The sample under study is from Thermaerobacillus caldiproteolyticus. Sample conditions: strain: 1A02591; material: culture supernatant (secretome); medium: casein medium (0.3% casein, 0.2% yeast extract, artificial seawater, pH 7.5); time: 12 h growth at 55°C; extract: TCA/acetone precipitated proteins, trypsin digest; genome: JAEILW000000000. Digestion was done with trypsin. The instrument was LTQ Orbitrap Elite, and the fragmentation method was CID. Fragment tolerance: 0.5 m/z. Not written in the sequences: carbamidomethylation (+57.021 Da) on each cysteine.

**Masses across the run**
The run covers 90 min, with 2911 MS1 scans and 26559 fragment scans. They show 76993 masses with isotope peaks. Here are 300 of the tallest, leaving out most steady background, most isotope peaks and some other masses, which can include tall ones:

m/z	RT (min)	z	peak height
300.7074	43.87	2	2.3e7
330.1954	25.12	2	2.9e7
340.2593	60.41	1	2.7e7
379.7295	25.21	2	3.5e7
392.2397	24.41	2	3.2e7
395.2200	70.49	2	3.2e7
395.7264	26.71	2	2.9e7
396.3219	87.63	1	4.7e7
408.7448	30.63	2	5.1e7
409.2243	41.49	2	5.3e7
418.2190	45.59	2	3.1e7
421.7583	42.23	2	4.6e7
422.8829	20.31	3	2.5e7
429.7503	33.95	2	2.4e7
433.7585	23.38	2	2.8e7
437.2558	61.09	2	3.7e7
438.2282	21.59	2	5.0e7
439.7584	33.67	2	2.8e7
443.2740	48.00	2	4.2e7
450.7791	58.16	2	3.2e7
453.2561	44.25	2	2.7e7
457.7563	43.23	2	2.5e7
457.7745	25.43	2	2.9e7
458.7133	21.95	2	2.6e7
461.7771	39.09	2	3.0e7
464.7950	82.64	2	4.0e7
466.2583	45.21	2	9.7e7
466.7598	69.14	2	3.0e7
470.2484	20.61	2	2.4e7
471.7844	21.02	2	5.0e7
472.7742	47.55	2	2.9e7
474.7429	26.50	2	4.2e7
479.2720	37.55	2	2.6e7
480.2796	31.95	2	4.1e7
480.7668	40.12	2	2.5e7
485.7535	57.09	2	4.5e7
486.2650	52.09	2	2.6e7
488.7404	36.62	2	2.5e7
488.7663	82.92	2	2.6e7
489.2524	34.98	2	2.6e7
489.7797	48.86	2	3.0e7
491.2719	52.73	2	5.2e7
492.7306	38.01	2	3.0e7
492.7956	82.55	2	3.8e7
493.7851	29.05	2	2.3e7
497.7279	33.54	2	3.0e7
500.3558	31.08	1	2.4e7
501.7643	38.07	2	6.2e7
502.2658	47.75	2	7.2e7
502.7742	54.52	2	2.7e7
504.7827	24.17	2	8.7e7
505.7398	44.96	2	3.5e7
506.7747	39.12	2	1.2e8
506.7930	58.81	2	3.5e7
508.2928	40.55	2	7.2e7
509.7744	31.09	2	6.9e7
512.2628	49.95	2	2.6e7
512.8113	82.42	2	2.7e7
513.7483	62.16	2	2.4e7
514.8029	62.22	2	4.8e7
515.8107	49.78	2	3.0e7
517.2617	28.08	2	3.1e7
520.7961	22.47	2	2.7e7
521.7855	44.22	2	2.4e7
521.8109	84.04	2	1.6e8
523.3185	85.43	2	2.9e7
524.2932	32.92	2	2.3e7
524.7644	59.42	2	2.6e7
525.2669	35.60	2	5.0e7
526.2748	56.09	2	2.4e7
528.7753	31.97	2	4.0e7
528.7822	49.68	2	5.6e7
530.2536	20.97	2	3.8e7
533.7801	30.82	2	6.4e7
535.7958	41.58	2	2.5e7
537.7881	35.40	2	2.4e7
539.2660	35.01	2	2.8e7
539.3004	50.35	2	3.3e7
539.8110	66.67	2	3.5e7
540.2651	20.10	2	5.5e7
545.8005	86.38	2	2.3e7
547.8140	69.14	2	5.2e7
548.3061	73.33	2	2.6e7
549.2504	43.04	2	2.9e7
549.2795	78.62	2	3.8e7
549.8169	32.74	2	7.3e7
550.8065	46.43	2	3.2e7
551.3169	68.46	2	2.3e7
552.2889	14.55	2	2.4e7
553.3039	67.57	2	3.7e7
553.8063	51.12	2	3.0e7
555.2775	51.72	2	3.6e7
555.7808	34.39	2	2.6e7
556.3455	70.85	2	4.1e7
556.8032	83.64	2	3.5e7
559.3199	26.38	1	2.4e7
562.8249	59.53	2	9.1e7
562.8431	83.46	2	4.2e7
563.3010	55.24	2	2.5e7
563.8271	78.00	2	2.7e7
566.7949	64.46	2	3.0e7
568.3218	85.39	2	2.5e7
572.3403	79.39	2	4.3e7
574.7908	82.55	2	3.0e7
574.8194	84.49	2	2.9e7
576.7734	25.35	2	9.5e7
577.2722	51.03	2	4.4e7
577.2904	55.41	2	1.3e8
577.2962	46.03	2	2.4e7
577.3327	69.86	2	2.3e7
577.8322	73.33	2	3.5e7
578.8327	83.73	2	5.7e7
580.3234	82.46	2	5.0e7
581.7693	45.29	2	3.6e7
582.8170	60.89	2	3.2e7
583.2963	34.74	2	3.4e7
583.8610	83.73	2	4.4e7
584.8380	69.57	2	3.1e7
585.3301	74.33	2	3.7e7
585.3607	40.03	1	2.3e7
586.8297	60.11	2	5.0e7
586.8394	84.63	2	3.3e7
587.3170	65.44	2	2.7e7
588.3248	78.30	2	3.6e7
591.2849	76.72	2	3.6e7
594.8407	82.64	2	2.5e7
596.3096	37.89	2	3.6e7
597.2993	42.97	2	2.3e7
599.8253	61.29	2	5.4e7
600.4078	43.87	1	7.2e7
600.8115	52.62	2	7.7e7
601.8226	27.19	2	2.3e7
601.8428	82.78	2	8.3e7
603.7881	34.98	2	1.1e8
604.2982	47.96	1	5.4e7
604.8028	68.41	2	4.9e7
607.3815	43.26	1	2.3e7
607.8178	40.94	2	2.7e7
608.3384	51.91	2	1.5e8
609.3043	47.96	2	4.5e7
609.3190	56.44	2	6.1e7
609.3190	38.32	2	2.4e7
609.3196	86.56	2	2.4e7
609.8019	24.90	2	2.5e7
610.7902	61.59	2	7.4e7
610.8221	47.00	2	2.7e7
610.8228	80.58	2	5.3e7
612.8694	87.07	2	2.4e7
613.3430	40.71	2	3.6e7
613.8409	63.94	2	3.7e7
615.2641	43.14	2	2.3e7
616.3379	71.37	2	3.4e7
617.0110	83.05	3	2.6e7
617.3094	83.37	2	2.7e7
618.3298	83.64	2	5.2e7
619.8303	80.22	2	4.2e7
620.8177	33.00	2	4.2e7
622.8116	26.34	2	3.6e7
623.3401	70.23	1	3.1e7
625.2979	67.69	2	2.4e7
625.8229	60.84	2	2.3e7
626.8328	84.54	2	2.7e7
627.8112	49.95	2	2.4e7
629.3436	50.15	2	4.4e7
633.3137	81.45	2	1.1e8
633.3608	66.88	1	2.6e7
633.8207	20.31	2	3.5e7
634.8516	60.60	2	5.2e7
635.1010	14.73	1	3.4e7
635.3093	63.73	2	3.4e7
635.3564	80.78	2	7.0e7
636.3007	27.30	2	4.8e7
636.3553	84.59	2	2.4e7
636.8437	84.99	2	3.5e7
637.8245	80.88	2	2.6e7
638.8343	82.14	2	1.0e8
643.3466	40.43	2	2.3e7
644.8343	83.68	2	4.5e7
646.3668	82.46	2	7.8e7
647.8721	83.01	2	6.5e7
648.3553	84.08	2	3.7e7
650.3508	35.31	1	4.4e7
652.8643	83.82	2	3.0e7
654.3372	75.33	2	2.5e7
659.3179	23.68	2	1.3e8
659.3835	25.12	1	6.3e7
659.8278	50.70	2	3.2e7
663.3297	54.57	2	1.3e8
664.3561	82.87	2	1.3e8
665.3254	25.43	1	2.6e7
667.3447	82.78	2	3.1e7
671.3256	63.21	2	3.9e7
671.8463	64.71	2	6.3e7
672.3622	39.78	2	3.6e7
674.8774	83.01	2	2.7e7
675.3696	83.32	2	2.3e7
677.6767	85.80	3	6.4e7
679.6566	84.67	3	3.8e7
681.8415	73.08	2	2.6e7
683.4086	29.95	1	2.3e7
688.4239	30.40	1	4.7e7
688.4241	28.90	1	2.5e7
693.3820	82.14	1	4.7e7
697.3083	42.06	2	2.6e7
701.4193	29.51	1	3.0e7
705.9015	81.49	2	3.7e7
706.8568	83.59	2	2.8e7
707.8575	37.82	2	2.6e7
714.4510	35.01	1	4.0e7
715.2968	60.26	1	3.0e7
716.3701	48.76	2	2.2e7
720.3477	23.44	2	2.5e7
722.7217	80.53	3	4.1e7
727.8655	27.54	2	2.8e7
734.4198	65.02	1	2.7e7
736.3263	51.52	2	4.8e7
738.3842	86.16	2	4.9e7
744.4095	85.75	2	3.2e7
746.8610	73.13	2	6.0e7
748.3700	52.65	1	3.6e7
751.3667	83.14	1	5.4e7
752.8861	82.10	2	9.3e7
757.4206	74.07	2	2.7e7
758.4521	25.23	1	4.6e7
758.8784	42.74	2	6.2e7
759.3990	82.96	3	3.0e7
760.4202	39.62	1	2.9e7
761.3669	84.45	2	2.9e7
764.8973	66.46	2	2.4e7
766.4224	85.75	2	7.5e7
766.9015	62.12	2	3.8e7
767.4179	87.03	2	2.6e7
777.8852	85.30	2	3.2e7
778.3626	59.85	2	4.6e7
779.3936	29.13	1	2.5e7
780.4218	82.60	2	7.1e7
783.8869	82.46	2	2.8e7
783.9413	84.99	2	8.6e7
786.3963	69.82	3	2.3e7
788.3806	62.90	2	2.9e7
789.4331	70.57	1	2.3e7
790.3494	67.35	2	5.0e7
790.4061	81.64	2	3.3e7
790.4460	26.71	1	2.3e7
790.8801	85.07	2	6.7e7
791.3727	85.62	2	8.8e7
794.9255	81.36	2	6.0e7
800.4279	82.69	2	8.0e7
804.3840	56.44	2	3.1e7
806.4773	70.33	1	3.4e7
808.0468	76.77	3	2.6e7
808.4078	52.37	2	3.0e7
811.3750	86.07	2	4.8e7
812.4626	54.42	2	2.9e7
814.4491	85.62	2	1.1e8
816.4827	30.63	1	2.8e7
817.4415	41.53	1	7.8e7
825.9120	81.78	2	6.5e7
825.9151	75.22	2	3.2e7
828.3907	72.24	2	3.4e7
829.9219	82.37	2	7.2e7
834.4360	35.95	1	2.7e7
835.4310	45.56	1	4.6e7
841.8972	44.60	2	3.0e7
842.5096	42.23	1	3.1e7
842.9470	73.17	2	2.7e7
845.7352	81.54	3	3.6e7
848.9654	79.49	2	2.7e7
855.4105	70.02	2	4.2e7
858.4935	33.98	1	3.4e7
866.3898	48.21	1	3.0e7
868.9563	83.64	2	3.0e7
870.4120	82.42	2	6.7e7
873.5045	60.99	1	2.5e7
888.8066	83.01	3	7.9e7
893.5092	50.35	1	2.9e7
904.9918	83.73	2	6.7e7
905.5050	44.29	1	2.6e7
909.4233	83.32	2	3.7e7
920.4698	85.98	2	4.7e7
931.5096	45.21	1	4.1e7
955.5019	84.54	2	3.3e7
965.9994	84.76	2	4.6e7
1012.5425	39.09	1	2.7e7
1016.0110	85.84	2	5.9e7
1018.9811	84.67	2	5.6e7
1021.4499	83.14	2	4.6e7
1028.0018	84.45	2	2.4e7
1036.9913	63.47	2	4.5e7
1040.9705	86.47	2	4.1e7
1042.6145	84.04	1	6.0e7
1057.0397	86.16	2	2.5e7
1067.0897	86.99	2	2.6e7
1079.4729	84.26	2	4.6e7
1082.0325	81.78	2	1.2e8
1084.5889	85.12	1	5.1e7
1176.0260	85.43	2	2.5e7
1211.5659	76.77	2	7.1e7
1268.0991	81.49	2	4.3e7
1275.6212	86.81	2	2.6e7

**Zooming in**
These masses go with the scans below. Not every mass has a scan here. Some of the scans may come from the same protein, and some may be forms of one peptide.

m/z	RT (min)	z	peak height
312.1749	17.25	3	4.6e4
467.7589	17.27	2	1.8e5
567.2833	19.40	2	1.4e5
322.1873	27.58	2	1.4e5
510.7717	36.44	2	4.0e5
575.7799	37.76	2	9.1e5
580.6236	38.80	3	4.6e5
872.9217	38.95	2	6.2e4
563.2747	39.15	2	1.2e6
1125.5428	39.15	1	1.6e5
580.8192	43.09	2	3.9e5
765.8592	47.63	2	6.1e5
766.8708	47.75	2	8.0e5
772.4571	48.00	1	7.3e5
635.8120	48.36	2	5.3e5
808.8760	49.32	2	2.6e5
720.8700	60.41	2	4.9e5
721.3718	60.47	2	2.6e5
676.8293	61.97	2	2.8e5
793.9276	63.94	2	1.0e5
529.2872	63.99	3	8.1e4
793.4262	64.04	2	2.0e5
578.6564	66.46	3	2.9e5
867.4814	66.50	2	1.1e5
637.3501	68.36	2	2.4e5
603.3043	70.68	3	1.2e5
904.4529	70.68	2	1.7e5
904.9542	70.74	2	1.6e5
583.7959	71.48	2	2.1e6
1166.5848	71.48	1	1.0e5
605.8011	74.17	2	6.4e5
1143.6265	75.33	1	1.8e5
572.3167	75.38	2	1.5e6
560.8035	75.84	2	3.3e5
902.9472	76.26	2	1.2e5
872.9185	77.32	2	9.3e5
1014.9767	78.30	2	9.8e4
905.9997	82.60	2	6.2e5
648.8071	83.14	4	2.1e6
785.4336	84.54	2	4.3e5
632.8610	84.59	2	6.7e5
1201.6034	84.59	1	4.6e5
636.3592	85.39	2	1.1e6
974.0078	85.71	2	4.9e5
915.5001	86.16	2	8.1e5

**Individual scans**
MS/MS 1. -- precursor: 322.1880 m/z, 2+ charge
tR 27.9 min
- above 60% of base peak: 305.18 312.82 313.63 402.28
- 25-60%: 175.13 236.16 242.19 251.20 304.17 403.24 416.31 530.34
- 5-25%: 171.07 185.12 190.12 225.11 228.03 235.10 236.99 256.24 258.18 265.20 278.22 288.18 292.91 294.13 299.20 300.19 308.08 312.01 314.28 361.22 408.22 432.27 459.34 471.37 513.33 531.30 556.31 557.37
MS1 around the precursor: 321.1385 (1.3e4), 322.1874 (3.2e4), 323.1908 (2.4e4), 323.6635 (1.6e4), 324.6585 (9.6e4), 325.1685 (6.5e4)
Peptide candidates: no peptide assigned

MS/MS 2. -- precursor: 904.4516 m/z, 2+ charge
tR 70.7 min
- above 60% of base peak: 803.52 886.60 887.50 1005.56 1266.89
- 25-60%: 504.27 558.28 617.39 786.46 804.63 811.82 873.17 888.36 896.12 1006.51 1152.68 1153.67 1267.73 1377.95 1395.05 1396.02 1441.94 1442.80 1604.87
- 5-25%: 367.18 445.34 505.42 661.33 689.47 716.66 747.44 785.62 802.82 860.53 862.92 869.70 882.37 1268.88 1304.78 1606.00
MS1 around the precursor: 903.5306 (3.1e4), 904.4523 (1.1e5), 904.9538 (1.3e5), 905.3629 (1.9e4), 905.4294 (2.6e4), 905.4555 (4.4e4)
Peptide candidates:
  GEQVQNFTTSVIHYGK 0.99
Source protein: Fe-S cluster assembly protein SufD (HNR31_002445, A0A7V9Z810, Thermaerobacillus caldiproteolyticus)
Annotation: [(367.18, "y3"), (504.27, "y4"), (617.39, "y5"), (716.66, "y6"), (1152.68, "y10"), (1266.89, "y11"), (1395.05, "y12"), (747.44, "y13^2"), (811.82, "y14^2"), (1304.78, "b12"), (1441.94, "b13"), (1604.87, "b14"), (785.62, "y7-18 or b7-18"), (786.46, "b7-17 or y7-17"), (803.52, "y7 or b7"), (887.50, "b8-17 or y8-17"), (1005.56, "y9 or b9"), (505.42, "y4 isotope"), (1153.67, "y10 isotope"), (1267.73, "y11 isotope"), (1396.02, "y12 isotope"), (1442.80, "b13 isotope"), (1606.00, "b14 isotope")]

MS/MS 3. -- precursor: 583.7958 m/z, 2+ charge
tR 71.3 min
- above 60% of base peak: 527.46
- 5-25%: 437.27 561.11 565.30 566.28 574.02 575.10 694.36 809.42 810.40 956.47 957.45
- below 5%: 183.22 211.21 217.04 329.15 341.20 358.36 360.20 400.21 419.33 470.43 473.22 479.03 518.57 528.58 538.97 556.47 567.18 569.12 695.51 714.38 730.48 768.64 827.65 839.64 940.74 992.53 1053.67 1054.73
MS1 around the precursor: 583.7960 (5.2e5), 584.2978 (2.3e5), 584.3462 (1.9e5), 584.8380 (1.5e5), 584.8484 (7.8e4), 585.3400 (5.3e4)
Peptide candidates:
  LPFDQEYVR 0.99
Source protein: Fe-S cluster assembly protein SufD (HNR31_002445, A0A7V9Z810, Thermaerobacillus caldiproteolyticus)
Annotation: [(437.27, "y3"), (566.28, "y4"), (694.36, "y5"), (809.42, "y6"), (956.47, "y7"), (1053.67, "y8"), (527.46, "y8^2"), (211.21, "b2"), (358.36, "b3"), (473.22, "b4"), (730.48, "b6"), (992.53, "b8"), (419.33, "y3-18"), (183.22, "a2"), (575.10, "parent-18^2"), (567.18, "y4 isotope"), (695.51, "y5 isotope"), (810.40, "y6 isotope"), (957.45, "y7 isotope")]

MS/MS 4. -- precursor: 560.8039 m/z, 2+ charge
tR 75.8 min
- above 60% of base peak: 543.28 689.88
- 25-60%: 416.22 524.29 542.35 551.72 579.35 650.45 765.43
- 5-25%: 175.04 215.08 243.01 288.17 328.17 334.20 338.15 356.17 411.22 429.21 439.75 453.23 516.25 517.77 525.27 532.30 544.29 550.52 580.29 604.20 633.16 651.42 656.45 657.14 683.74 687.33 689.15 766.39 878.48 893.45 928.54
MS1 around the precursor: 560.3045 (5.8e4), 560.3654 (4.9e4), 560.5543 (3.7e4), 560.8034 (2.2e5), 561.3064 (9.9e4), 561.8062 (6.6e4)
Peptide candidates:
  ELLDAYQIR 0.99
Source protein: DNA polymerase I (polA, A0A7V9Z4B5, Thermaerobacillus caldiproteolyticus)
Annotation: [(175.04, "y1"), (288.17, "y2"), (416.22, "y3"), (579.35, "y4"), (650.45, "y5"), (765.43, "y6"), (878.48, "y7"), (439.75, "y7^2"), (243.01, "b2"), (356.17, "b3"), (542.35, "b5"), (338.15, "b3-18"), (453.23, "b4-18"), (524.29, "b5-18"), (687.33, "b6-18"), (928.54, "b8-18"), (215.08, "a2"), (328.17, "a3"), (551.72, "parent-18^2"), (525.27, "b5-18 isotope"), (580.29, "y4 isotope"), (651.42, "y5 isotope"), (766.39, "y6 isotope")]

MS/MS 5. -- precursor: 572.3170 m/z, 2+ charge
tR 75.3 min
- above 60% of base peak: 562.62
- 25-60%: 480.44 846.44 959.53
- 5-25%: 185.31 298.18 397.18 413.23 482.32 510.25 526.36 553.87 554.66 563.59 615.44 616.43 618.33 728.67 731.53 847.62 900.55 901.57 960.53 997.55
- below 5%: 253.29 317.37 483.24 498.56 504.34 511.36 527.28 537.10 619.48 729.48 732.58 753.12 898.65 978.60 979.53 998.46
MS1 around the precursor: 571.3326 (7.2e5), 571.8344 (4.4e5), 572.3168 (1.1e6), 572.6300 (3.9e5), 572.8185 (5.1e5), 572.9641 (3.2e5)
Peptide candidates:
  ALIDLNEEVK 0.99
Source protein: Fe-S cluster assembly protein SufD (HNR31_002445, A0A7V9Z810, Thermaerobacillus caldiproteolyticus)
Annotation: [(504.34, "y4"), (618.33, "y5"), (731.53, "y6"), (846.44, "y7"), (959.53, "y8"), (480.44, "y8^2"), (298.18, "b3"), (413.23, "b4"), (526.36, "b5"), (997.55, "b9"), (619.48, "y5 isotope"), (732.58, "y6 isotope"), (847.62, "y7 isotope"), (960.53, "y8 isotope"), (998.46, "b9 isotope")]

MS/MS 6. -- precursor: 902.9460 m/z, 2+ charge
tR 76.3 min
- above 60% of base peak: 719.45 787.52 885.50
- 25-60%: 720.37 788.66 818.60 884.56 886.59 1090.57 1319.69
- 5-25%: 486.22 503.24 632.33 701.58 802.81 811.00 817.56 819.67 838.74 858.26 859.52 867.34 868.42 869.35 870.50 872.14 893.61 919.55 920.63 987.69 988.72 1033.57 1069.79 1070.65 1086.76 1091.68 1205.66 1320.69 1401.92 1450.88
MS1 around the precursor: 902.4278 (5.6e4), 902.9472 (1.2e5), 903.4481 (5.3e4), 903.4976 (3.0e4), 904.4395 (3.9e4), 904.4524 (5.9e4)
Peptide candidates:
  ALGLMNDGNTVSENITR 0.99
Source protein: Fe-S cluster assembly protein SufD (HNR31_002445, A0A7V9Z810, Thermaerobacillus caldiproteolyticus)
Annotation: [(503.24, "y4"), (632.33, "y5"), (719.45, "y6"), (818.60, "y7"), (919.55, "y8"), (1033.57, "y9"), (1090.57, "y10"), (1205.66, "y11"), (1319.69, "y12"), (1450.88, "y13"), (811.00, "y15^2"), (486.22, "b5"), (987.69, "b10"), (1086.76, "b11"), (720.37, "y6 isotope"), (819.67, "y7 isotope"), (920.63, "y8 isotope"), (1091.68, "y10 isotope"), (1320.69, "y12 isotope")]

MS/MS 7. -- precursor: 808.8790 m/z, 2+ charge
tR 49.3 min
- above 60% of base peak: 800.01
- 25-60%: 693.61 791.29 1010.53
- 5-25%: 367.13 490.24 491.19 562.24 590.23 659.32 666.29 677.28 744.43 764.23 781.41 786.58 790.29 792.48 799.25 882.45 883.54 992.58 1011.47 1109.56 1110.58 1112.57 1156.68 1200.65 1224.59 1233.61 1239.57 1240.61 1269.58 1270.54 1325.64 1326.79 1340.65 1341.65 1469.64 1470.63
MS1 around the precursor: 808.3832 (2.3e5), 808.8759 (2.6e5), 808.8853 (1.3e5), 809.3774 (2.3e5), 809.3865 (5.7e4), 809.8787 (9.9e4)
Peptide candidates:
  QYTDVQTDEAVYGK 0.99
Source protein: DNA polymerase I (polA, A0A7V9Z4B5, Thermaerobacillus caldiproteolyticus)
Annotation: [(367.13, "y3"), (666.29, "y6"), (781.41, "y7"), (882.45, "y8"), (1010.53, "y9"), (1109.56, "y10"), (1224.59, "y11"), (1325.64, "y12"), (992.58, "y9-18"), (490.24, "b4-18"), (491.19, "b4-17"), (590.23, "b5-17"), (1233.61, "b11-17"), (800.01, "parent-18^2"), (883.54, "y8 isotope"), (1011.47, "y9 isotope"), (1110.58, "y10 isotope"), (1326.79, "y12 isotope")]

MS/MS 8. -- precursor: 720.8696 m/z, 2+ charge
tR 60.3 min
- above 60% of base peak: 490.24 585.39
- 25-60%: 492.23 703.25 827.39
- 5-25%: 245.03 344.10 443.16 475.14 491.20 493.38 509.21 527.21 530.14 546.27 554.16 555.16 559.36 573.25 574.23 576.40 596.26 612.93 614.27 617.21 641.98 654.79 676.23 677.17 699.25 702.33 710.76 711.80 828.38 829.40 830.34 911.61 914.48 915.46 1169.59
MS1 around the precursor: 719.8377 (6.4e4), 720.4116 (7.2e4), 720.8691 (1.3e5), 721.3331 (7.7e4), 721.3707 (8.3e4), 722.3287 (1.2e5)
Peptide candidates:
  GTLPSASPLSPEER 0.99
Source protein: Uncharacterized protein YkwD (HNR31_000883, A0A7V9Z4X1, Thermaerobacillus caldiproteolyticus)
Annotation: [(530.14, "y4"), (617.21, "y5"), (827.39, "y7"), (914.48, "y8"), (1169.59, "y11"), (585.39, "y11^2"), (641.98, "y12^2"), (527.21, "b6"), (614.27, "b7"), (911.61, "b10"), (576.40, "y11-18^2"), (509.21, "b6-18"), (596.26, "b7-18"), (711.80, "parent-18^2"), (828.38, "y7 isotope"), (915.46, "y8 isotope")]

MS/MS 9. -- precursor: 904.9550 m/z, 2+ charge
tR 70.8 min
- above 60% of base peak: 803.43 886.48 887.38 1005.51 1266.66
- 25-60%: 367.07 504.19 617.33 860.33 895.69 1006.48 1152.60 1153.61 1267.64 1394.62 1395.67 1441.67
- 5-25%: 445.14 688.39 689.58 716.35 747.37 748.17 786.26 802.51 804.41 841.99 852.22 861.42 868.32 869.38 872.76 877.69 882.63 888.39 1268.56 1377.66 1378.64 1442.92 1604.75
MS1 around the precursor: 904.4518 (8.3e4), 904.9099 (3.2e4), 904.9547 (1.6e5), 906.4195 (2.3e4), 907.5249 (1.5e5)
Peptide candidates:
  GEQVQNFTTSVIHYGK with an M+1 precursor 0.98
Source protein: Fe-S cluster assembly protein SufD (HNR31_002445, A0A7V9Z810, Thermaerobacillus caldiproteolyticus)
Annotation: [(367.07, "y3"), (504.19, "y4"), (617.33, "y5"), (716.35, "y6"), (803.43, "y7"), (1005.51, "y9"), (1152.60, "y10"), (1266.66, "y11"), (1394.62, "y12"), (747.37, "y13^2"), (1441.67, "b13"), (1604.75, "b14"), (1377.66, "y12-17"), (802.51, "y14-18^2"), (786.26, "b7-17"), (886.48, "b8-18 or y8-18"), (895.69, "parent-18^2"), (804.41, "y7 isotope"), (1006.48, "y9 isotope"), (1153.61, "y10 isotope"), (1267.64, "y11 isotope"), (1378.64, "y12-17 isotope"), (1395.67, "y12 isotope")]

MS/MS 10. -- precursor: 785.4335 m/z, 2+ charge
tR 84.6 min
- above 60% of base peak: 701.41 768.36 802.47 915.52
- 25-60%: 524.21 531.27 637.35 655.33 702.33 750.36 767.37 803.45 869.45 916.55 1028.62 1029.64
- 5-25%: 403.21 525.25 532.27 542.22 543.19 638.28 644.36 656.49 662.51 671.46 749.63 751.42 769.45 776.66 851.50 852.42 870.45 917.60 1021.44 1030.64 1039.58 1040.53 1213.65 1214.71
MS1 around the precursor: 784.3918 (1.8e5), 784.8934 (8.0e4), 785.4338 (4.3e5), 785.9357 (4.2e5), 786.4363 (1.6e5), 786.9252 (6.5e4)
Peptide candidates:
  EVQNAILTGIQLDR 0.99
Source protein: Phosphatidylglycerophosphatase A (HNR31_002426, A0A7W0C0H2, Thermaerobacillus caldiproteolyticus)
Annotation: [(403.21, "y3"), (531.27, "y4"), (644.36, "y5"), (701.41, "y6"), (802.47, "y7"), (915.52, "y8"), (1028.62, "y9"), (1213.65, "y11"), (671.46, "y12^2"), (542.22, "b5"), (655.33, "b6"), (768.36, "b7"), (869.45, "b8"), (1039.58, "b10"), (662.51, "y12-18^2"), (524.21, "b5-18"), (637.35, "b6-18"), (750.36, "b7-18"), (851.50, "b8-18"), (776.66, "parent-18^2"), (532.27, "y4 isotope"), (543.19, "b5 isotope"), (656.49, "b6 isotope"), (702.33, "y6 isotope"), (769.45, "b7 isotope"), (803.45, "y7 isotope"), (870.45, "b8 isotope"), (916.55, "y8 isotope"), (1029.64, "y9 isotope"), (1040.53, "b10 isotope"), (1214.71, "y11 isotope")]

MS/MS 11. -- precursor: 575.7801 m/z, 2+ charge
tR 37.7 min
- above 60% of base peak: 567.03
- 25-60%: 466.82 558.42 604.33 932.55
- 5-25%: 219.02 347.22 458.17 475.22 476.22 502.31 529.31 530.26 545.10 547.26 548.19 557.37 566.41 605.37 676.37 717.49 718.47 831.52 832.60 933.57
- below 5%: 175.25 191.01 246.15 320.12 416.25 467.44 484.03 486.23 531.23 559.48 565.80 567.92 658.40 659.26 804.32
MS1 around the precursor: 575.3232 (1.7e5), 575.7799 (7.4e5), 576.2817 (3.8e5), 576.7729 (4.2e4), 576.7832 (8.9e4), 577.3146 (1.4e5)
Peptide candidates:
  SMTNLEQTAR 0.99
Source protein: Phosphatidylglycerophosphatase A (HNR31_002426, A0A7W0C0H2, Thermaerobacillus caldiproteolyticus)
Annotation: [(175.25, "y1"), (246.15, "y2"), (347.22, "y3"), (475.22, "y4"), (604.33, "y5"), (717.49, "y6"), (831.52, "y7"), (932.55, "y8"), (466.82, "y8^2"), (219.02, "b2"), (320.12, "b3"), (547.26, "b5"), (676.37, "b6"), (804.32, "b7"), (529.31, "b5-18"), (530.26, "b5-17"), (658.40, "b6-18"), (191.01, "a2"), (567.03, "parent-18^2"), (476.22, "y4 isotope"), (531.23, "b5-17 isotope"), (548.19, "b5 isotope"), (605.37, "y5 isotope"), (718.47, "y6 isotope"), (832.60, "y7 isotope"), (933.57, "y8 isotope")]

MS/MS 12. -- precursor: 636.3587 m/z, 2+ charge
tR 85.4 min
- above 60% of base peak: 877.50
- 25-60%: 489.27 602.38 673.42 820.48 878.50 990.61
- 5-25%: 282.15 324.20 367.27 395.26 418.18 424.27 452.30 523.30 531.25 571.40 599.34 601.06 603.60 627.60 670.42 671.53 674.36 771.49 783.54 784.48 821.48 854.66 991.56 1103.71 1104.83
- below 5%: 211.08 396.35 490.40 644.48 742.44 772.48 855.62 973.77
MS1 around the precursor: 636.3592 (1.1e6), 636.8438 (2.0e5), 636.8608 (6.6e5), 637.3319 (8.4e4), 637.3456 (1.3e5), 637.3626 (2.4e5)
Peptide candidates:
  APILGFAIANER 0.99
Source protein: DNA polymerase I (polA, A0A7V9Z4B5, Thermaerobacillus caldiproteolyticus)
Annotation: [(418.18, "y3"), (489.27, "y4"), (602.38, "y5"), (673.42, "y6"), (820.48, "y7"), (877.50, "y8"), (990.61, "y9"), (1103.71, "y10"), (601.06, "y11^2"), (282.15, "b3"), (395.26, "b4"), (452.30, "b5"), (599.34, "b6"), (670.42, "b7"), (783.54, "b8"), (854.66, "b9"), (367.27, "a4"), (424.27, "a5"), (571.40, "a6"), (627.60, "parent-18^2"), (396.35, "b4 isotope"), (490.40, "y4 isotope"), (671.53, "b7 isotope"), (674.36, "y6 isotope"), (784.48, "b8 isotope"), (821.48, "y7 isotope"), (855.62, "b9 isotope"), (878.50, "y8 isotope"), (991.56, "y9 isotope"), (1104.83, "y10 isotope")]

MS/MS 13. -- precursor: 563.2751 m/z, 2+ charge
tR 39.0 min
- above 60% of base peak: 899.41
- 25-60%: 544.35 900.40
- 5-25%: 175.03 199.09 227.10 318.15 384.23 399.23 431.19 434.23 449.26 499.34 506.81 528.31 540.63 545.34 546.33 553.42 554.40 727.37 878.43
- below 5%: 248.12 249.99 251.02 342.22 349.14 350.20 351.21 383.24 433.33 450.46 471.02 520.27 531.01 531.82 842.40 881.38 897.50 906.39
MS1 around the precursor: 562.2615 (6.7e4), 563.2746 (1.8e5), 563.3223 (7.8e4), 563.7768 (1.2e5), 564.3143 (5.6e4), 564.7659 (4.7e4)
Peptide candidates:
  LIGDGSYGDTK 0.99
Source protein: Fe-S cluster assembly protein SufD (HNR31_002445, A0A7V9Z810, Thermaerobacillus caldiproteolyticus)
Annotation: [(248.12, "y2"), (727.37, "y7"), (842.40, "y8"), (899.41, "y9"), (506.81, "y10^2"), (227.10, "b2"), (399.23, "b4"), (878.43, "b9"), (881.38, "y9-18"), (199.09, "a2"), (900.40, "y9 isotope")]

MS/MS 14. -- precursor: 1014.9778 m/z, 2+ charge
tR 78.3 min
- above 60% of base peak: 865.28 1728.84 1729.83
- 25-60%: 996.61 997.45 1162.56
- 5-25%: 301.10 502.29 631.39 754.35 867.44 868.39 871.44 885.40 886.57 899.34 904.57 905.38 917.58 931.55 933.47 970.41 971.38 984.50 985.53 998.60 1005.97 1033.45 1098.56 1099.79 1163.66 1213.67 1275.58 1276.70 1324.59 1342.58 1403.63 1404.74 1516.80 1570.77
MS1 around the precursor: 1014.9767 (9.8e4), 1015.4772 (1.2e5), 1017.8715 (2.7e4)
Peptide candidates:
  YHPDLQIEECIENVNR 0.99
Source protein: Phosphatidylglycerophosphatase A (HNR31_002426, A0A7W0C0H2, Thermaerobacillus caldiproteolyticus)
Annotation: [(502.29, "y4"), (631.39, "y5"), (904.57, "y7"), (1033.45, "y8"), (1162.56, "y9"), (1275.58, "y10"), (1403.63, "y11"), (1516.80, "y12"), (1728.84, "y14"), (865.28, "y14^2"), (933.47, "y15^2"), (301.10, "b2"), (754.35, "b6"), (867.44, "b7"), (996.61, "b8"), (1005.97, "parent-18^2"), (868.39, "b7 isotope"), (1163.66, "y9 isotope"), (1276.70, "y10 isotope"), (1404.74, "y11 isotope"), (1729.83, "y14 isotope")]

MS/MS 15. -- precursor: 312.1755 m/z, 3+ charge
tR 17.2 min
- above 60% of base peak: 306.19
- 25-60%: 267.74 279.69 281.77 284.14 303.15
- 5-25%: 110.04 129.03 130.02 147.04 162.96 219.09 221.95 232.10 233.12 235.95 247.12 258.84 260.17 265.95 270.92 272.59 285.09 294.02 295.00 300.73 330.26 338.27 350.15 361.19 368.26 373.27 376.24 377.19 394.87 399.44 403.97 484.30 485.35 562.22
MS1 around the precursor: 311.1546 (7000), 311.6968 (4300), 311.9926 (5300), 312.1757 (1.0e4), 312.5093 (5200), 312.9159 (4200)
Peptide candidates:
  HTEGHILK 0.99
Source protein: Fe-S cluster assembly protein SufD (HNR31_002445, A0A7V9Z810, Thermaerobacillus caldiproteolyticus)
Annotation: [(147.04, "y1"), (260.17, "y2"), (373.27, "y3"), (284.14, "y5^2"), (399.44, "y7^2"), (368.26, "b3"), (562.22, "b5"), (281.77, "b5^2"), (338.27, "b6^2"), (394.87, "b7^2"), (129.03, "y1-18"), (350.15, "b3-18"), (272.59, "b5-18^2"), (306.19, "parent-18^3"), (110.04, "immonium H")]

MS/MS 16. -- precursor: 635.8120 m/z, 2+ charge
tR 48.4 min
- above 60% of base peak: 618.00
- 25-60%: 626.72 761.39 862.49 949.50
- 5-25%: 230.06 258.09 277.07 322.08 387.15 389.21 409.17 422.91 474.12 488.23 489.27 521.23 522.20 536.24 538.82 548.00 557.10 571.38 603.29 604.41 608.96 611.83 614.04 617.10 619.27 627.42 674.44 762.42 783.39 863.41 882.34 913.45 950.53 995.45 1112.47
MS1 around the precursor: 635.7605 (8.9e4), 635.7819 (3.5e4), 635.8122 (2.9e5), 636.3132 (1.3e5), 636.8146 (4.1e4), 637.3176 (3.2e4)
Peptide candidates:
  TGYSTSADVLEK 0.99
Source protein: DNA polymerase I (polA, A0A7V9Z4B5, Thermaerobacillus caldiproteolyticus)
Annotation: [(389.21, "y3"), (488.23, "y4"), (603.29, "y5"), (674.44, "y6"), (761.39, "y7"), (862.49, "y8"), (949.50, "y9"), (1112.47, "y10"), (322.08, "b3"), (409.17, "b4"), (783.39, "b8"), (882.34, "b9"), (995.45, "b10"), (258.09, "y2-18"), (422.91, "y8-18^2"), (626.72, "parent-18^2"), (489.27, "y4 isotope"), (604.41, "y5 isotope"), (762.42, "y7 isotope"), (863.41, "y8 isotope"), (950.53, "y9 isotope")]

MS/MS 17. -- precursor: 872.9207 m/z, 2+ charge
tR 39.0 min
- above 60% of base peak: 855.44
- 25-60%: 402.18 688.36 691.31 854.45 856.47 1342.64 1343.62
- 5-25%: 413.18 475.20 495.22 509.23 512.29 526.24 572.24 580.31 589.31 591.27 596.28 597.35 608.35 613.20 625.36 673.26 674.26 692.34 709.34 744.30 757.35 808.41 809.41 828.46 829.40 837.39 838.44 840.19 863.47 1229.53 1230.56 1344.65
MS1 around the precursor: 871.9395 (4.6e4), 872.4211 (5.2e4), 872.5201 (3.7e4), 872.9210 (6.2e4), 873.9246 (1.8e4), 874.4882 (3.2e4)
Peptide candidates:
  GRNPQTGEEMEIPASK with an M+1 precursor 0.55
Source protein: DNA-binding protein II (HNR31_001796, A0A7V9Z6V6, Thermaerobacillus caldiproteolyticus), if the peptide is right
Annotation: [(402.18, "y4"), (596.28, "y11^2"), (840.19, "b8"), (1229.53, "b11"), (1342.64, "b12"), (863.47, "parent-18^2"), (1230.56, "b11 isotope"), (1343.62, "b12 isotope")]

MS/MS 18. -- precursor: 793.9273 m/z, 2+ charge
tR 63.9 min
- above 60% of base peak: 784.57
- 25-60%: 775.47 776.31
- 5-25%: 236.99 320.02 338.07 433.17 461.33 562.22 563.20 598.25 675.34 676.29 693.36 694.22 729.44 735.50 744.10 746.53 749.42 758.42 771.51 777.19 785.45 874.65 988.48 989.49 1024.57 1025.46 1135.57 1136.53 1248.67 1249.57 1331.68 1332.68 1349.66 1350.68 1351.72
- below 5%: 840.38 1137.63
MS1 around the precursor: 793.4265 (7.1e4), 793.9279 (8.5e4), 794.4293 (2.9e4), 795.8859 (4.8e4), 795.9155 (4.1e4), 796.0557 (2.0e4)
Peptide candidates:
  VHTIFNQALTQTGR with an M+1 precursor 0.99
Source protein: DNA polymerase I (polA, A0A7V9Z4B5, Thermaerobacillus caldiproteolyticus)
Annotation: [(461.33, "y4"), (562.22, "y5"), (675.34, "y6"), (746.53, "y7"), (988.48, "y9"), (1135.57, "y10"), (1248.67, "y11"), (1349.66, "y12"), (744.10, "y13^2"), (236.99, "b2"), (338.07, "b3"), (598.25, "b5"), (840.38, "b7"), (1024.57, "b9"), (729.44, "y7-17"), (1331.68, "y12-18"), (320.02, "b3-18"), (433.17, "b4-18"), (694.22, "b6-18"), (784.57, "parent-18^2"), (563.20, "y5 isotope"), (676.29, "y6 isotope"), (989.49, "y9 isotope"), (1025.46, "b9 isotope"), (1136.53, "y10 isotope"), (1249.57, "y11 isotope"), (1350.68, "y12 isotope")]

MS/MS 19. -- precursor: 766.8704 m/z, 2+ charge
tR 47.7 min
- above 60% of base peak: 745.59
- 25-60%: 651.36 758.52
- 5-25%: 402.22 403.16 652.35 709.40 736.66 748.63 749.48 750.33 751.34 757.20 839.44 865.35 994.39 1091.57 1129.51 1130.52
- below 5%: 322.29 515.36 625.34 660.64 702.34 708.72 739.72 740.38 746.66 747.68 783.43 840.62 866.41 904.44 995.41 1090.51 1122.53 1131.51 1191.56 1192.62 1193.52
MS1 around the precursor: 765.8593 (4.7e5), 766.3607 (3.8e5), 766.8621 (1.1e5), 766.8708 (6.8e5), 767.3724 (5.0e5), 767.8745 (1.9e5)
Peptide candidates:
  NPQTGEEMEIPASK with an M+2 precursor 0.75
  N(deam)PQTGEEMEIPASK with an M+1 precursor 0.10
  NPQ(deam)TGEEMEIPASK with an M+1 precursor 0.05
Source protein: DNA-binding protein II (HNR31_001796, A0A7V9Z6V6, Thermaerobacillus caldiproteolyticus)
Annotation for the first candidate: [(402.22, "y4"), (515.36, "y5"), (904.44, "y8"), (1090.51, "y10"), (1191.56, "y11"), (1129.51, "b10"), (651.36, "y12-18^2"), (322.29, "b3-18"), (403.16, "y4 isotope"), (1130.52, "b10 isotope"), (1192.62, "y11 isotope")]

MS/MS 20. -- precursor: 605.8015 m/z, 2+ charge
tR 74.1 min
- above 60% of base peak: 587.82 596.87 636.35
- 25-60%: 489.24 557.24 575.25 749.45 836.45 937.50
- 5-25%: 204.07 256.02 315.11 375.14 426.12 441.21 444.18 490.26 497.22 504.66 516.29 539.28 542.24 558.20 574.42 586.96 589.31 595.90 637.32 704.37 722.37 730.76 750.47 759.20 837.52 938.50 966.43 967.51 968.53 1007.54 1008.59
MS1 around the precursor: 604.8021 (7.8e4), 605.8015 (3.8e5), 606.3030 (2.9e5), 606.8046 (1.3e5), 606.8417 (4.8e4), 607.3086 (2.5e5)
Peptide candidates:
  DSATSIFN(deam)GIGK 0.98
Source protein: Fe-S cluster assembly protein SufD (HNR31_002445, A0A7V9Z810, Thermaerobacillus caldiproteolyticus)
Annotation: [(204.07, "y2"), (489.24, "y5"), (636.35, "y6"), (749.45, "y7"), (836.45, "y8"), (937.50, "y9"), (1008.59, "y10"), (375.14, "b4"), (575.25, "b6"), (722.37, "b7"), (1007.54, "b10"), (539.28, "y11-18^2"), (256.02, "b3-18"), (444.18, "b5-18"), (557.24, "b6-18"), (704.37, "b7-18"), (596.87, "parent-18^2"), (490.26, "y5 isotope"), (558.20, "b6-18 isotope"), (637.32, "y6 isotope"), (750.47, "y7 isotope"), (837.52, "y8 isotope"), (938.50, "y9 isotope")]

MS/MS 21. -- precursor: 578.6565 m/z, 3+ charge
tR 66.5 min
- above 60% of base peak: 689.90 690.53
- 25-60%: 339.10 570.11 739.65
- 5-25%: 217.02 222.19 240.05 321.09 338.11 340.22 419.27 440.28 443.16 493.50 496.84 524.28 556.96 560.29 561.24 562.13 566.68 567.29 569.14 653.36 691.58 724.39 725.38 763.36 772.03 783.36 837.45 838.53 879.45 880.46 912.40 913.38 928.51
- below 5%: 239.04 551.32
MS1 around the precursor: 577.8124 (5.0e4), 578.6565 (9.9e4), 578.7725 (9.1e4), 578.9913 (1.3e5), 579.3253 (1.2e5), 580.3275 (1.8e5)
Peptide candidates:
  QKVPDETVLAEHLVR 0.90
Source protein: DNA polymerase I (polA, A0A7V9Z4B5, Thermaerobacillus caldiproteolyticus)
Annotation: [(524.28, "y4"), (653.36, "y5"), (724.39, "y6"), (837.45, "y7"), (419.27, "y7^2"), (689.90, "y12^2"), (739.65, "y13^2"), (493.50, "y13^3"), (239.04, "b2-18"), (240.05, "b2-17"), (338.11, "b3-18"), (339.10, "b3-17"), (551.32, "b5-17"), (879.45, "b8-18"), (880.46, "b8-17"), (440.28, "b8-18^2"), (496.84, "b9-18^2"), (725.38, "y6 isotope"), (838.53, "y7 isotope")]

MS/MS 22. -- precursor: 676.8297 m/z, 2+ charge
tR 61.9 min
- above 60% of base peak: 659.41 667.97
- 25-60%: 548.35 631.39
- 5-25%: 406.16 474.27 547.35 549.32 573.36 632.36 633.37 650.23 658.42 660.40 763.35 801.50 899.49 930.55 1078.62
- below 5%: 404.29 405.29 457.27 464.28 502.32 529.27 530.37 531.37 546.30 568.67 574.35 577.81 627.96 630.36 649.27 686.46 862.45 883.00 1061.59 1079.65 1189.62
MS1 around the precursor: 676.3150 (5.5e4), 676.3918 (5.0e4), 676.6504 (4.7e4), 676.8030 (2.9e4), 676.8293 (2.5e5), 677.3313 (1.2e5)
Peptide candidates:
  QYMEDIVQQAK 0.99
Source protein: DNA polymerase I (polA, A0A7V9Z4B5, Thermaerobacillus caldiproteolyticus)
Annotation: [(474.27, "y4"), (573.36, "y5"), (686.46, "y6"), (801.50, "y7"), (930.55, "y8"), (1061.59, "y9"), (457.27, "y4-17"), (405.29, "b3-18"), (406.16, "b3-17"), (649.27, "b5-18"), (650.23, "b5-17"), (763.35, "b6-17"), (862.45, "b7-17"), (1189.62, "b10-17"), (667.97, "parent-18^2"), (574.35, "y5 isotope")]

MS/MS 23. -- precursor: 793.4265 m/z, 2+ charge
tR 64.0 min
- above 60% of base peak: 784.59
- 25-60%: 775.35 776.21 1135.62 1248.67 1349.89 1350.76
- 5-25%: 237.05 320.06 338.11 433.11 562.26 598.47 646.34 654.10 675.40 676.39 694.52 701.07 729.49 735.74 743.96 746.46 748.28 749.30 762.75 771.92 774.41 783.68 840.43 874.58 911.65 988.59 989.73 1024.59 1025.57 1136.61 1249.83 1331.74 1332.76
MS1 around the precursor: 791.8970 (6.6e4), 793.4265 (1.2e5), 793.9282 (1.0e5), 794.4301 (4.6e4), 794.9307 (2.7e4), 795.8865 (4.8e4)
Peptide candidates:
  VHTIFNQALTQTGR 0.99
Source protein: DNA polymerase I (polA, A0A7V9Z4B5, Thermaerobacillus caldiproteolyticus)
Annotation: [(562.26, "y5"), (675.40, "y6"), (746.46, "y7"), (874.58, "y8"), (988.59, "y9"), (1135.62, "y10"), (1248.67, "y11"), (1349.89, "y12"), (743.96, "y13^2"), (237.05, "b2"), (338.11, "b3"), (598.47, "b5"), (840.43, "b7"), (911.65, "b8"), (1024.59, "b9"), (729.49, "y7-17"), (1331.74, "y12-18"), (1332.76, "y12-17"), (320.06, "b3-18"), (694.52, "b6-18"), (784.59, "parent-18^2"), (676.39, "y6 isotope"), (989.73, "y9 isotope"), (1025.57, "b9 isotope"), (1136.61, "y10 isotope"), (1249.83, "y11 isotope"), (1350.76, "y12 isotope")]

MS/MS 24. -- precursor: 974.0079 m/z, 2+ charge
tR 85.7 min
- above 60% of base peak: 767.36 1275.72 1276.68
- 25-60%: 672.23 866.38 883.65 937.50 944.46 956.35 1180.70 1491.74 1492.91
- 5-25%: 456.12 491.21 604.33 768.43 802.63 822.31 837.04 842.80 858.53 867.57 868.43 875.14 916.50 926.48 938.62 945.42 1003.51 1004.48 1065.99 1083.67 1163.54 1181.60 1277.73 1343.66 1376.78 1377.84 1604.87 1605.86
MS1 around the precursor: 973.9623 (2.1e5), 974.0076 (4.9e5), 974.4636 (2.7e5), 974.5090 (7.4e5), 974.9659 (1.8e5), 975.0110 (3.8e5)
Peptide candidates:
  NVEIDTPLQAVYIQESK 0.99
Source protein: Fe-S cluster assembly protein SufD (HNR31_002445, A0A7V9Z810, Thermaerobacillus caldiproteolyticus)
Annotation: [(491.21, "y4"), (604.33, "y5"), (767.36, "y6"), (866.38, "y7"), (937.50, "y8"), (1275.72, "y11"), (1376.78, "y12"), (1491.74, "y13"), (1604.87, "y14"), (456.12, "b4"), (672.23, "b6"), (1180.70, "b11"), (1343.66, "b12"), (858.53, "y15-18^2"), (1163.54, "b11-17"), (768.43, "y6 isotope"), (938.62, "y8 isotope"), (1181.60, "b11 isotope"), (1276.68, "y11 isotope"), (1377.84, "y12 isotope"), (1492.91, "y13 isotope"), (1605.86, "y14 isotope")]

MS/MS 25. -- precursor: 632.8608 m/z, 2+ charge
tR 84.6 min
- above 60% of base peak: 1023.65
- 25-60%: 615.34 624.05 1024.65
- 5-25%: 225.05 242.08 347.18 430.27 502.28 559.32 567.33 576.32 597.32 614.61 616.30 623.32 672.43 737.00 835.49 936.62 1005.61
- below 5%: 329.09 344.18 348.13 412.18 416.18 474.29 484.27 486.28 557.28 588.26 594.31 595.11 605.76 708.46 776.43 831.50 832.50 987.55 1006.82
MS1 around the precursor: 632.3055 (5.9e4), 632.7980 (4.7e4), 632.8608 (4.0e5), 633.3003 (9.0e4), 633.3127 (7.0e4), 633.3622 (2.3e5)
Peptide candidates:
  IQSTYIEGLLK 0.98
Source protein: DNA polymerase I (polA, A0A7V9Z4B5, Thermaerobacillus caldiproteolyticus)
Annotation: [(559.32, "y5"), (672.43, "y6"), (936.62, "y8"), (1023.65, "y9"), (242.08, "b2"), (329.09, "b3"), (1005.61, "b9"), (225.05, "b2-17"), (987.55, "b9-18"), (576.32, "b5-17 or y10^2"), (835.49, "y7 or b7"), (624.05, "parent-18^2"), (1024.65, "y9 isotope")]

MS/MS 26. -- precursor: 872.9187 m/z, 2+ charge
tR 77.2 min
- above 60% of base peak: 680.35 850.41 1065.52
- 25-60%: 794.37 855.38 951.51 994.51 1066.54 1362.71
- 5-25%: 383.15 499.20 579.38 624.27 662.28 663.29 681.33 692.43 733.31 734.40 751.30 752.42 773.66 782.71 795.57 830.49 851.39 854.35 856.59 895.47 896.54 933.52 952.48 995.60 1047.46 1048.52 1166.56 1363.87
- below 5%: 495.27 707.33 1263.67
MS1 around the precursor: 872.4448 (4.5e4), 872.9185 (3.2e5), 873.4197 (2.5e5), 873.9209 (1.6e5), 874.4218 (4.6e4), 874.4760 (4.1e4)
Peptide candidates: not identified

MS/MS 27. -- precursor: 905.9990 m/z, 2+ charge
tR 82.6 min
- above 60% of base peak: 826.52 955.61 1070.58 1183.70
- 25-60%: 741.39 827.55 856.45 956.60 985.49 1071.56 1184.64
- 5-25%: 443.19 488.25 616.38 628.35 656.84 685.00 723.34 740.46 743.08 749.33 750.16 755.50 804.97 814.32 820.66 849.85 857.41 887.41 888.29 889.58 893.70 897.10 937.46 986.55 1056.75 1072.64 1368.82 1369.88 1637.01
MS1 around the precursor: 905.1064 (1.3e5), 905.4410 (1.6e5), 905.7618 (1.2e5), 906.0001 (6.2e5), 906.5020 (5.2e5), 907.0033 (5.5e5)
Peptide candidates:
  LAEEGKLDEPLQSIIR 0.99
Source protein: Phosphatidylglycerophosphatase A (HNR31_002426, A0A7W0C0H2, Thermaerobacillus caldiproteolyticus)
Annotation: [(488.25, "y4"), (616.38, "y5"), (826.52, "y7"), (955.61, "y8"), (1070.58, "y9"), (1183.70, "y10"), (656.84, "y11^2"), (1368.82, "y12"), (685.00, "y12^2"), (749.33, "y13^2"), (814.32, "y14^2"), (849.85, "y15^2"), (443.19, "b4"), (628.35, "b6"), (741.39, "b7"), (856.45, "b8"), (985.49, "b9"), (1637.01, "b15"), (937.46, "y8-18"), (740.46, "y13-18^2"), (804.97, "y14-18^2"), (723.34, "b7-18"), (897.10, "parent-18^2"), (827.55, "y7 isotope"), (857.41, "b8 isotope"), (956.60, "y8 isotope"), (986.55, "b9 isotope"), (1071.56, "y9 isotope"), (1184.64, "y10 isotope"), (1369.88, "y12 isotope")]

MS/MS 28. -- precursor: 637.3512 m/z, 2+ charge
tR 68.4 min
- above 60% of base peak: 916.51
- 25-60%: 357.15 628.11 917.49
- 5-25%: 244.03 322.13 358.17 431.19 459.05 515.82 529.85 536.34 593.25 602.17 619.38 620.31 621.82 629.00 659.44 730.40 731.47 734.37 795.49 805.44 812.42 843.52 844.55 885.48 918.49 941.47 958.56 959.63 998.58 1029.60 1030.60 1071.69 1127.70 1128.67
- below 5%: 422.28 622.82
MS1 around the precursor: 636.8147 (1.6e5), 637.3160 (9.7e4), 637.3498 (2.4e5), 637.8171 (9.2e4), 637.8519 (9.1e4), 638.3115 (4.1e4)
Peptide candidates:
  AMIDLANRLEK 0.99
Source protein: DNA polymerase I (polA, A0A7V9Z4B5, Thermaerobacillus caldiproteolyticus)
Annotation: [(659.44, "y5"), (730.40, "y6"), (843.52, "y7"), (422.28, "y7^2"), (958.56, "y8"), (1071.69, "y9"), (536.34, "y9^2"), (602.17, "y10^2"), (431.19, "b4"), (885.48, "b8"), (998.58, "b9"), (1127.70, "b10"), (941.47, "y8-17"), (628.11, "parent-18^2"), (731.47, "y6 isotope"), (844.55, "y7 isotope"), (959.63, "y8 isotope"), (1128.67, "b10 isotope")]

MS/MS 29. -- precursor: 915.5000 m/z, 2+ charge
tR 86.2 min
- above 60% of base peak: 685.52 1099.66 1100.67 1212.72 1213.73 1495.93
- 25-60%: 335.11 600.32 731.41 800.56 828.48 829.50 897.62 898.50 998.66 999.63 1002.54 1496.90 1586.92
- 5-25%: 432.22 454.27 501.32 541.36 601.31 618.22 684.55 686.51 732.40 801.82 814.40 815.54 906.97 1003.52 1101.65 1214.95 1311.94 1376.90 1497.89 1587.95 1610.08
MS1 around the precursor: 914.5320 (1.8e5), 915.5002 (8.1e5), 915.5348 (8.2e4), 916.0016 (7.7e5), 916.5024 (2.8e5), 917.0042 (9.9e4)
Peptide candidates: no reliable match

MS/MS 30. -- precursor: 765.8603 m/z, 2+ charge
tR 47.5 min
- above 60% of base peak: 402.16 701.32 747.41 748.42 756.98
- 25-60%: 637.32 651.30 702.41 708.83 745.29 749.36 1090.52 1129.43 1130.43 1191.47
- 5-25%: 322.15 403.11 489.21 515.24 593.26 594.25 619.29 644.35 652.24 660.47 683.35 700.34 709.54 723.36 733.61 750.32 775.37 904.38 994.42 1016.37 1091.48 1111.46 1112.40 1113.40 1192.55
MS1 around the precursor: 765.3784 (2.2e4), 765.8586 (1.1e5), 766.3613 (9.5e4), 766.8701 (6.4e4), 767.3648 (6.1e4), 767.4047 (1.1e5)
Peptide candidates:
  NPQTGEEMEIPASK 0.99
Source protein: DNA-binding protein II (HNR31_001796, A0A7V9Z6V6, Thermaerobacillus caldiproteolyticus)
Annotation: [(402.16, "y4"), (515.24, "y5"), (644.35, "y6"), (775.37, "y7"), (904.38, "y8"), (1090.52, "y10"), (1191.47, "y11"), (660.47, "y12^2"), (708.83, "y13^2"), (1016.37, "b9"), (1129.43, "b10"), (322.15, "b3-18"), (1111.46, "b10-18"), (1112.40, "b10-17"), (756.98, "parent-18^2"), (403.11, "y4 isotope"), (1091.48, "y10 isotope"), (1113.40, "b10-17 isotope"), (1130.43, "b10 isotope"), (1192.55, "y11 isotope")]

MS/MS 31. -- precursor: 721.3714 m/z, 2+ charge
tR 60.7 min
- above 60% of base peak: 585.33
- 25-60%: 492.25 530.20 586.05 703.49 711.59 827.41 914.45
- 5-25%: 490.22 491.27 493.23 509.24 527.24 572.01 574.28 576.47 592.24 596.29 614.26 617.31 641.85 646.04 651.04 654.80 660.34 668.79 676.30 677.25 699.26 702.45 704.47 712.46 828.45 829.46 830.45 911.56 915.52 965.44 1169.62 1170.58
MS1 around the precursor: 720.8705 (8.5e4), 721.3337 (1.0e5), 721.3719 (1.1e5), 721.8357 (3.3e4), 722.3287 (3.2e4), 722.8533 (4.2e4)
Peptide candidates:
  GTLPSASPLSPEER with an M+1 precursor 0.99
Source protein: Uncharacterized protein YkwD (HNR31_000883, A0A7V9Z4X1, Thermaerobacillus caldiproteolyticus)
Annotation: [(530.20, "y4"), (617.31, "y5"), (827.41, "y7"), (914.45, "y8"), (1169.62, "y11"), (585.33, "y11^2"), (641.85, "y12^2"), (527.24, "b6"), (614.26, "b7"), (911.56, "b10"), (509.24, "b6-18"), (596.29, "b7-18"), (711.59, "parent-18^2"), (828.45, "y7 isotope"), (915.52, "y8 isotope"), (1170.58, "y11 isotope")]

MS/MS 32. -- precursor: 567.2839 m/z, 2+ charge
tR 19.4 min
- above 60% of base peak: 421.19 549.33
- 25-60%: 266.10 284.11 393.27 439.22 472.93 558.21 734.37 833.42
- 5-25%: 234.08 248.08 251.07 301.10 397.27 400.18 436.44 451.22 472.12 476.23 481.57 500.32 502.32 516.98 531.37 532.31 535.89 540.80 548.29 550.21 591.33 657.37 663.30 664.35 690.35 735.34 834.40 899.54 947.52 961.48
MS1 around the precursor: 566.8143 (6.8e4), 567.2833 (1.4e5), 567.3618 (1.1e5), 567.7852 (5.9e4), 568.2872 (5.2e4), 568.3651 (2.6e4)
Peptide candidates:
  TAQVAYEHSK 0.99
Source protein: Uncharacterized protein YkwD (HNR31_000883, A0A7V9Z4X1, Thermaerobacillus caldiproteolyticus)
Annotation: [(234.08, "y2"), (500.32, "y4"), (663.30, "y5"), (734.37, "y6"), (833.42, "y7"), (961.48, "y8"), (481.57, "y8^2"), (516.98, "y9^2"), (301.10, "b3"), (400.18, "b4"), (284.11, "b3-17"), (558.21, "parent-18^2"), (664.35, "y5 isotope"), (735.34, "y6 isotope"), (834.40, "y7 isotope")]

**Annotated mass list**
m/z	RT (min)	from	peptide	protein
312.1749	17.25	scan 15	HTEGHILK	Fe-S cluster assembly protein SufD (A0A7V9Z810)
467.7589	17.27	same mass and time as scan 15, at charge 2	HTEGHILK	Fe-S cluster assembly protein SufD (A0A7V9Z810)
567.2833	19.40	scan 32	TAQVAYEHSK	Uncharacterized protein YkwD (A0A7V9Z4X1)
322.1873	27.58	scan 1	unknown	-
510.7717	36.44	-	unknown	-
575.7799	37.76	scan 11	SMTNLEQTAR	Phosphatidylglycerophosphatase A (A0A7W0C0H2)
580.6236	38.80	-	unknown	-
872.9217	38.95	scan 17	GRNPQTGEEMEIPASK with an M+1 precursor (uncertain)	DNA-binding protein II (A0A7V9Z6V6), if the peptide is right
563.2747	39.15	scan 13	LIGDGSYGDTK	Fe-S cluster assembly protein SufD (A0A7V9Z810)
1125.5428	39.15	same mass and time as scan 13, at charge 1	LIGDGSYGDTK	Fe-S cluster assembly protein SufD (A0A7V9Z810)
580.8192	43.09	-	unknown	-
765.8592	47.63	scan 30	NPQTGEEMEIPASK	DNA-binding protein II (A0A7V9Z6V6)
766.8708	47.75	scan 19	NPQTGEEMEIPASK with an M+2 precursor (uncertain)	DNA-binding protein II (A0A7V9Z6V6)
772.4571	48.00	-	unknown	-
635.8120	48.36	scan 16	TGYSTSADVLEK	polA
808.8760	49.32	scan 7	QYTDVQTDEAVYGK	polA
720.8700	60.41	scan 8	GTLPSASPLSPEER	Uncharacterized protein YkwD (A0A7V9Z4X1)
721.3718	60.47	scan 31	GTLPSASPLSPEER with an M+1 precursor	Uncharacterized protein YkwD (A0A7V9Z4X1)
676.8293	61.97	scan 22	QYMEDIVQQAK	polA
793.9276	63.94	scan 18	VHTIFNQALTQTGR with an M+1 precursor	polA
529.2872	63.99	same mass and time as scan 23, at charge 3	VHTIFNQALTQTGR	polA
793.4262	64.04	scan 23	VHTIFNQALTQTGR	polA
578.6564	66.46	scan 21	QKVPDETVLAEHLVR	polA
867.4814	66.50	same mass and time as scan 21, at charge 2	QKVPDETVLAEHLVR	polA
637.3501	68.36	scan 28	AMIDLANRLEK	polA
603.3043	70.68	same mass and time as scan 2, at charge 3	GEQVQNFTTSVIHYGK	Fe-S cluster assembly protein SufD (A0A7V9Z810)
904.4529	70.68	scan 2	GEQVQNFTTSVIHYGK	Fe-S cluster assembly protein SufD (A0A7V9Z810)
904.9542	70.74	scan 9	GEQVQNFTTSVIHYGK with an M+1 precursor	Fe-S cluster assembly protein SufD (A0A7V9Z810)
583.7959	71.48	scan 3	LPFDQEYVR	Fe-S cluster assembly protein SufD (A0A7V9Z810)
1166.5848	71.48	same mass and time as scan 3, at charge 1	LPFDQEYVR	Fe-S cluster assembly protein SufD (A0A7V9Z810)
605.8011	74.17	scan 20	DSATSIFN(deam)GIGK	Fe-S cluster assembly protein SufD (A0A7V9Z810)
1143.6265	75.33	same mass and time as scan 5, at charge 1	ALIDLNEEVK	Fe-S cluster assembly protein SufD (A0A7V9Z810)
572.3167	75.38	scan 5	ALIDLNEEVK	Fe-S cluster assembly protein SufD (A0A7V9Z810)
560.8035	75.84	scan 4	ELLDAYQIR	polA
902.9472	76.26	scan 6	ALGLMNDGNTVSENITR	Fe-S cluster assembly protein SufD (A0A7V9Z810)
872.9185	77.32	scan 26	unknown	-
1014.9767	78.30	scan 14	YHPDLQIEECIENVNR	Phosphatidylglycerophosphatase A (A0A7W0C0H2)
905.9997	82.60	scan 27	LAEEGKLDEPLQSIIR	Phosphatidylglycerophosphatase A (A0A7W0C0H2)
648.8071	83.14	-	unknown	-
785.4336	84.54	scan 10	EVQNAILTGIQLDR	Phosphatidylglycerophosphatase A (A0A7W0C0H2)
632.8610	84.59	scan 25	IQSTYIEGLLK	polA
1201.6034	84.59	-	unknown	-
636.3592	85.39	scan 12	APILGFAIANER	polA
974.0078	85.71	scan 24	NVEIDTPLQAVYIQESK	Fe-S cluster assembly protein SufD (A0A7V9Z810)
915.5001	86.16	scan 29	unknown	-

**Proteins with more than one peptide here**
- Scans 2, 3, 5, 6, 9, 13, 15, 20 and 24: 8 peptides of Fe-S cluster assembly protein SufD (HNR31_002445, A0A7V9Z810, Thermaerobacillus caldiproteolyticus). These scans cover residues 7-15, 81-90, 165-181, 261-288, 295-318 and 324-335 of its 436 residues.
- Scans 4, 7, 12, 16, 18, 21, 22, 23, 25 and 28: 9 peptides of DNA polymerase I (polA, A0A7V9Z4B5, Thermaerobacillus caldiproteolyticus). These scans cover residues 93-101, 331-342, 419-432, 436-450, 553-564, 584-594, 603-616, 749-759 and 808-818 of its 877 residues.
- Scans 8, 31 and 32: 2 peptides of Uncharacterized protein YkwD (HNR31_000883, A0A7V9Z4X1, Thermaerobacillus caldiproteolyticus). These scans cover residues 196-209 and 242-251 of its 336 residues.
- Scans 10, 11, 14 and 27: 4 peptides of Phosphatidylglycerophosphatase A (HNR31_002426, A0A7W0C0H2, Thermaerobacillus caldiproteolyticus). These scans cover residues 5-14, 38-53 and 59-88 of its 165 residues.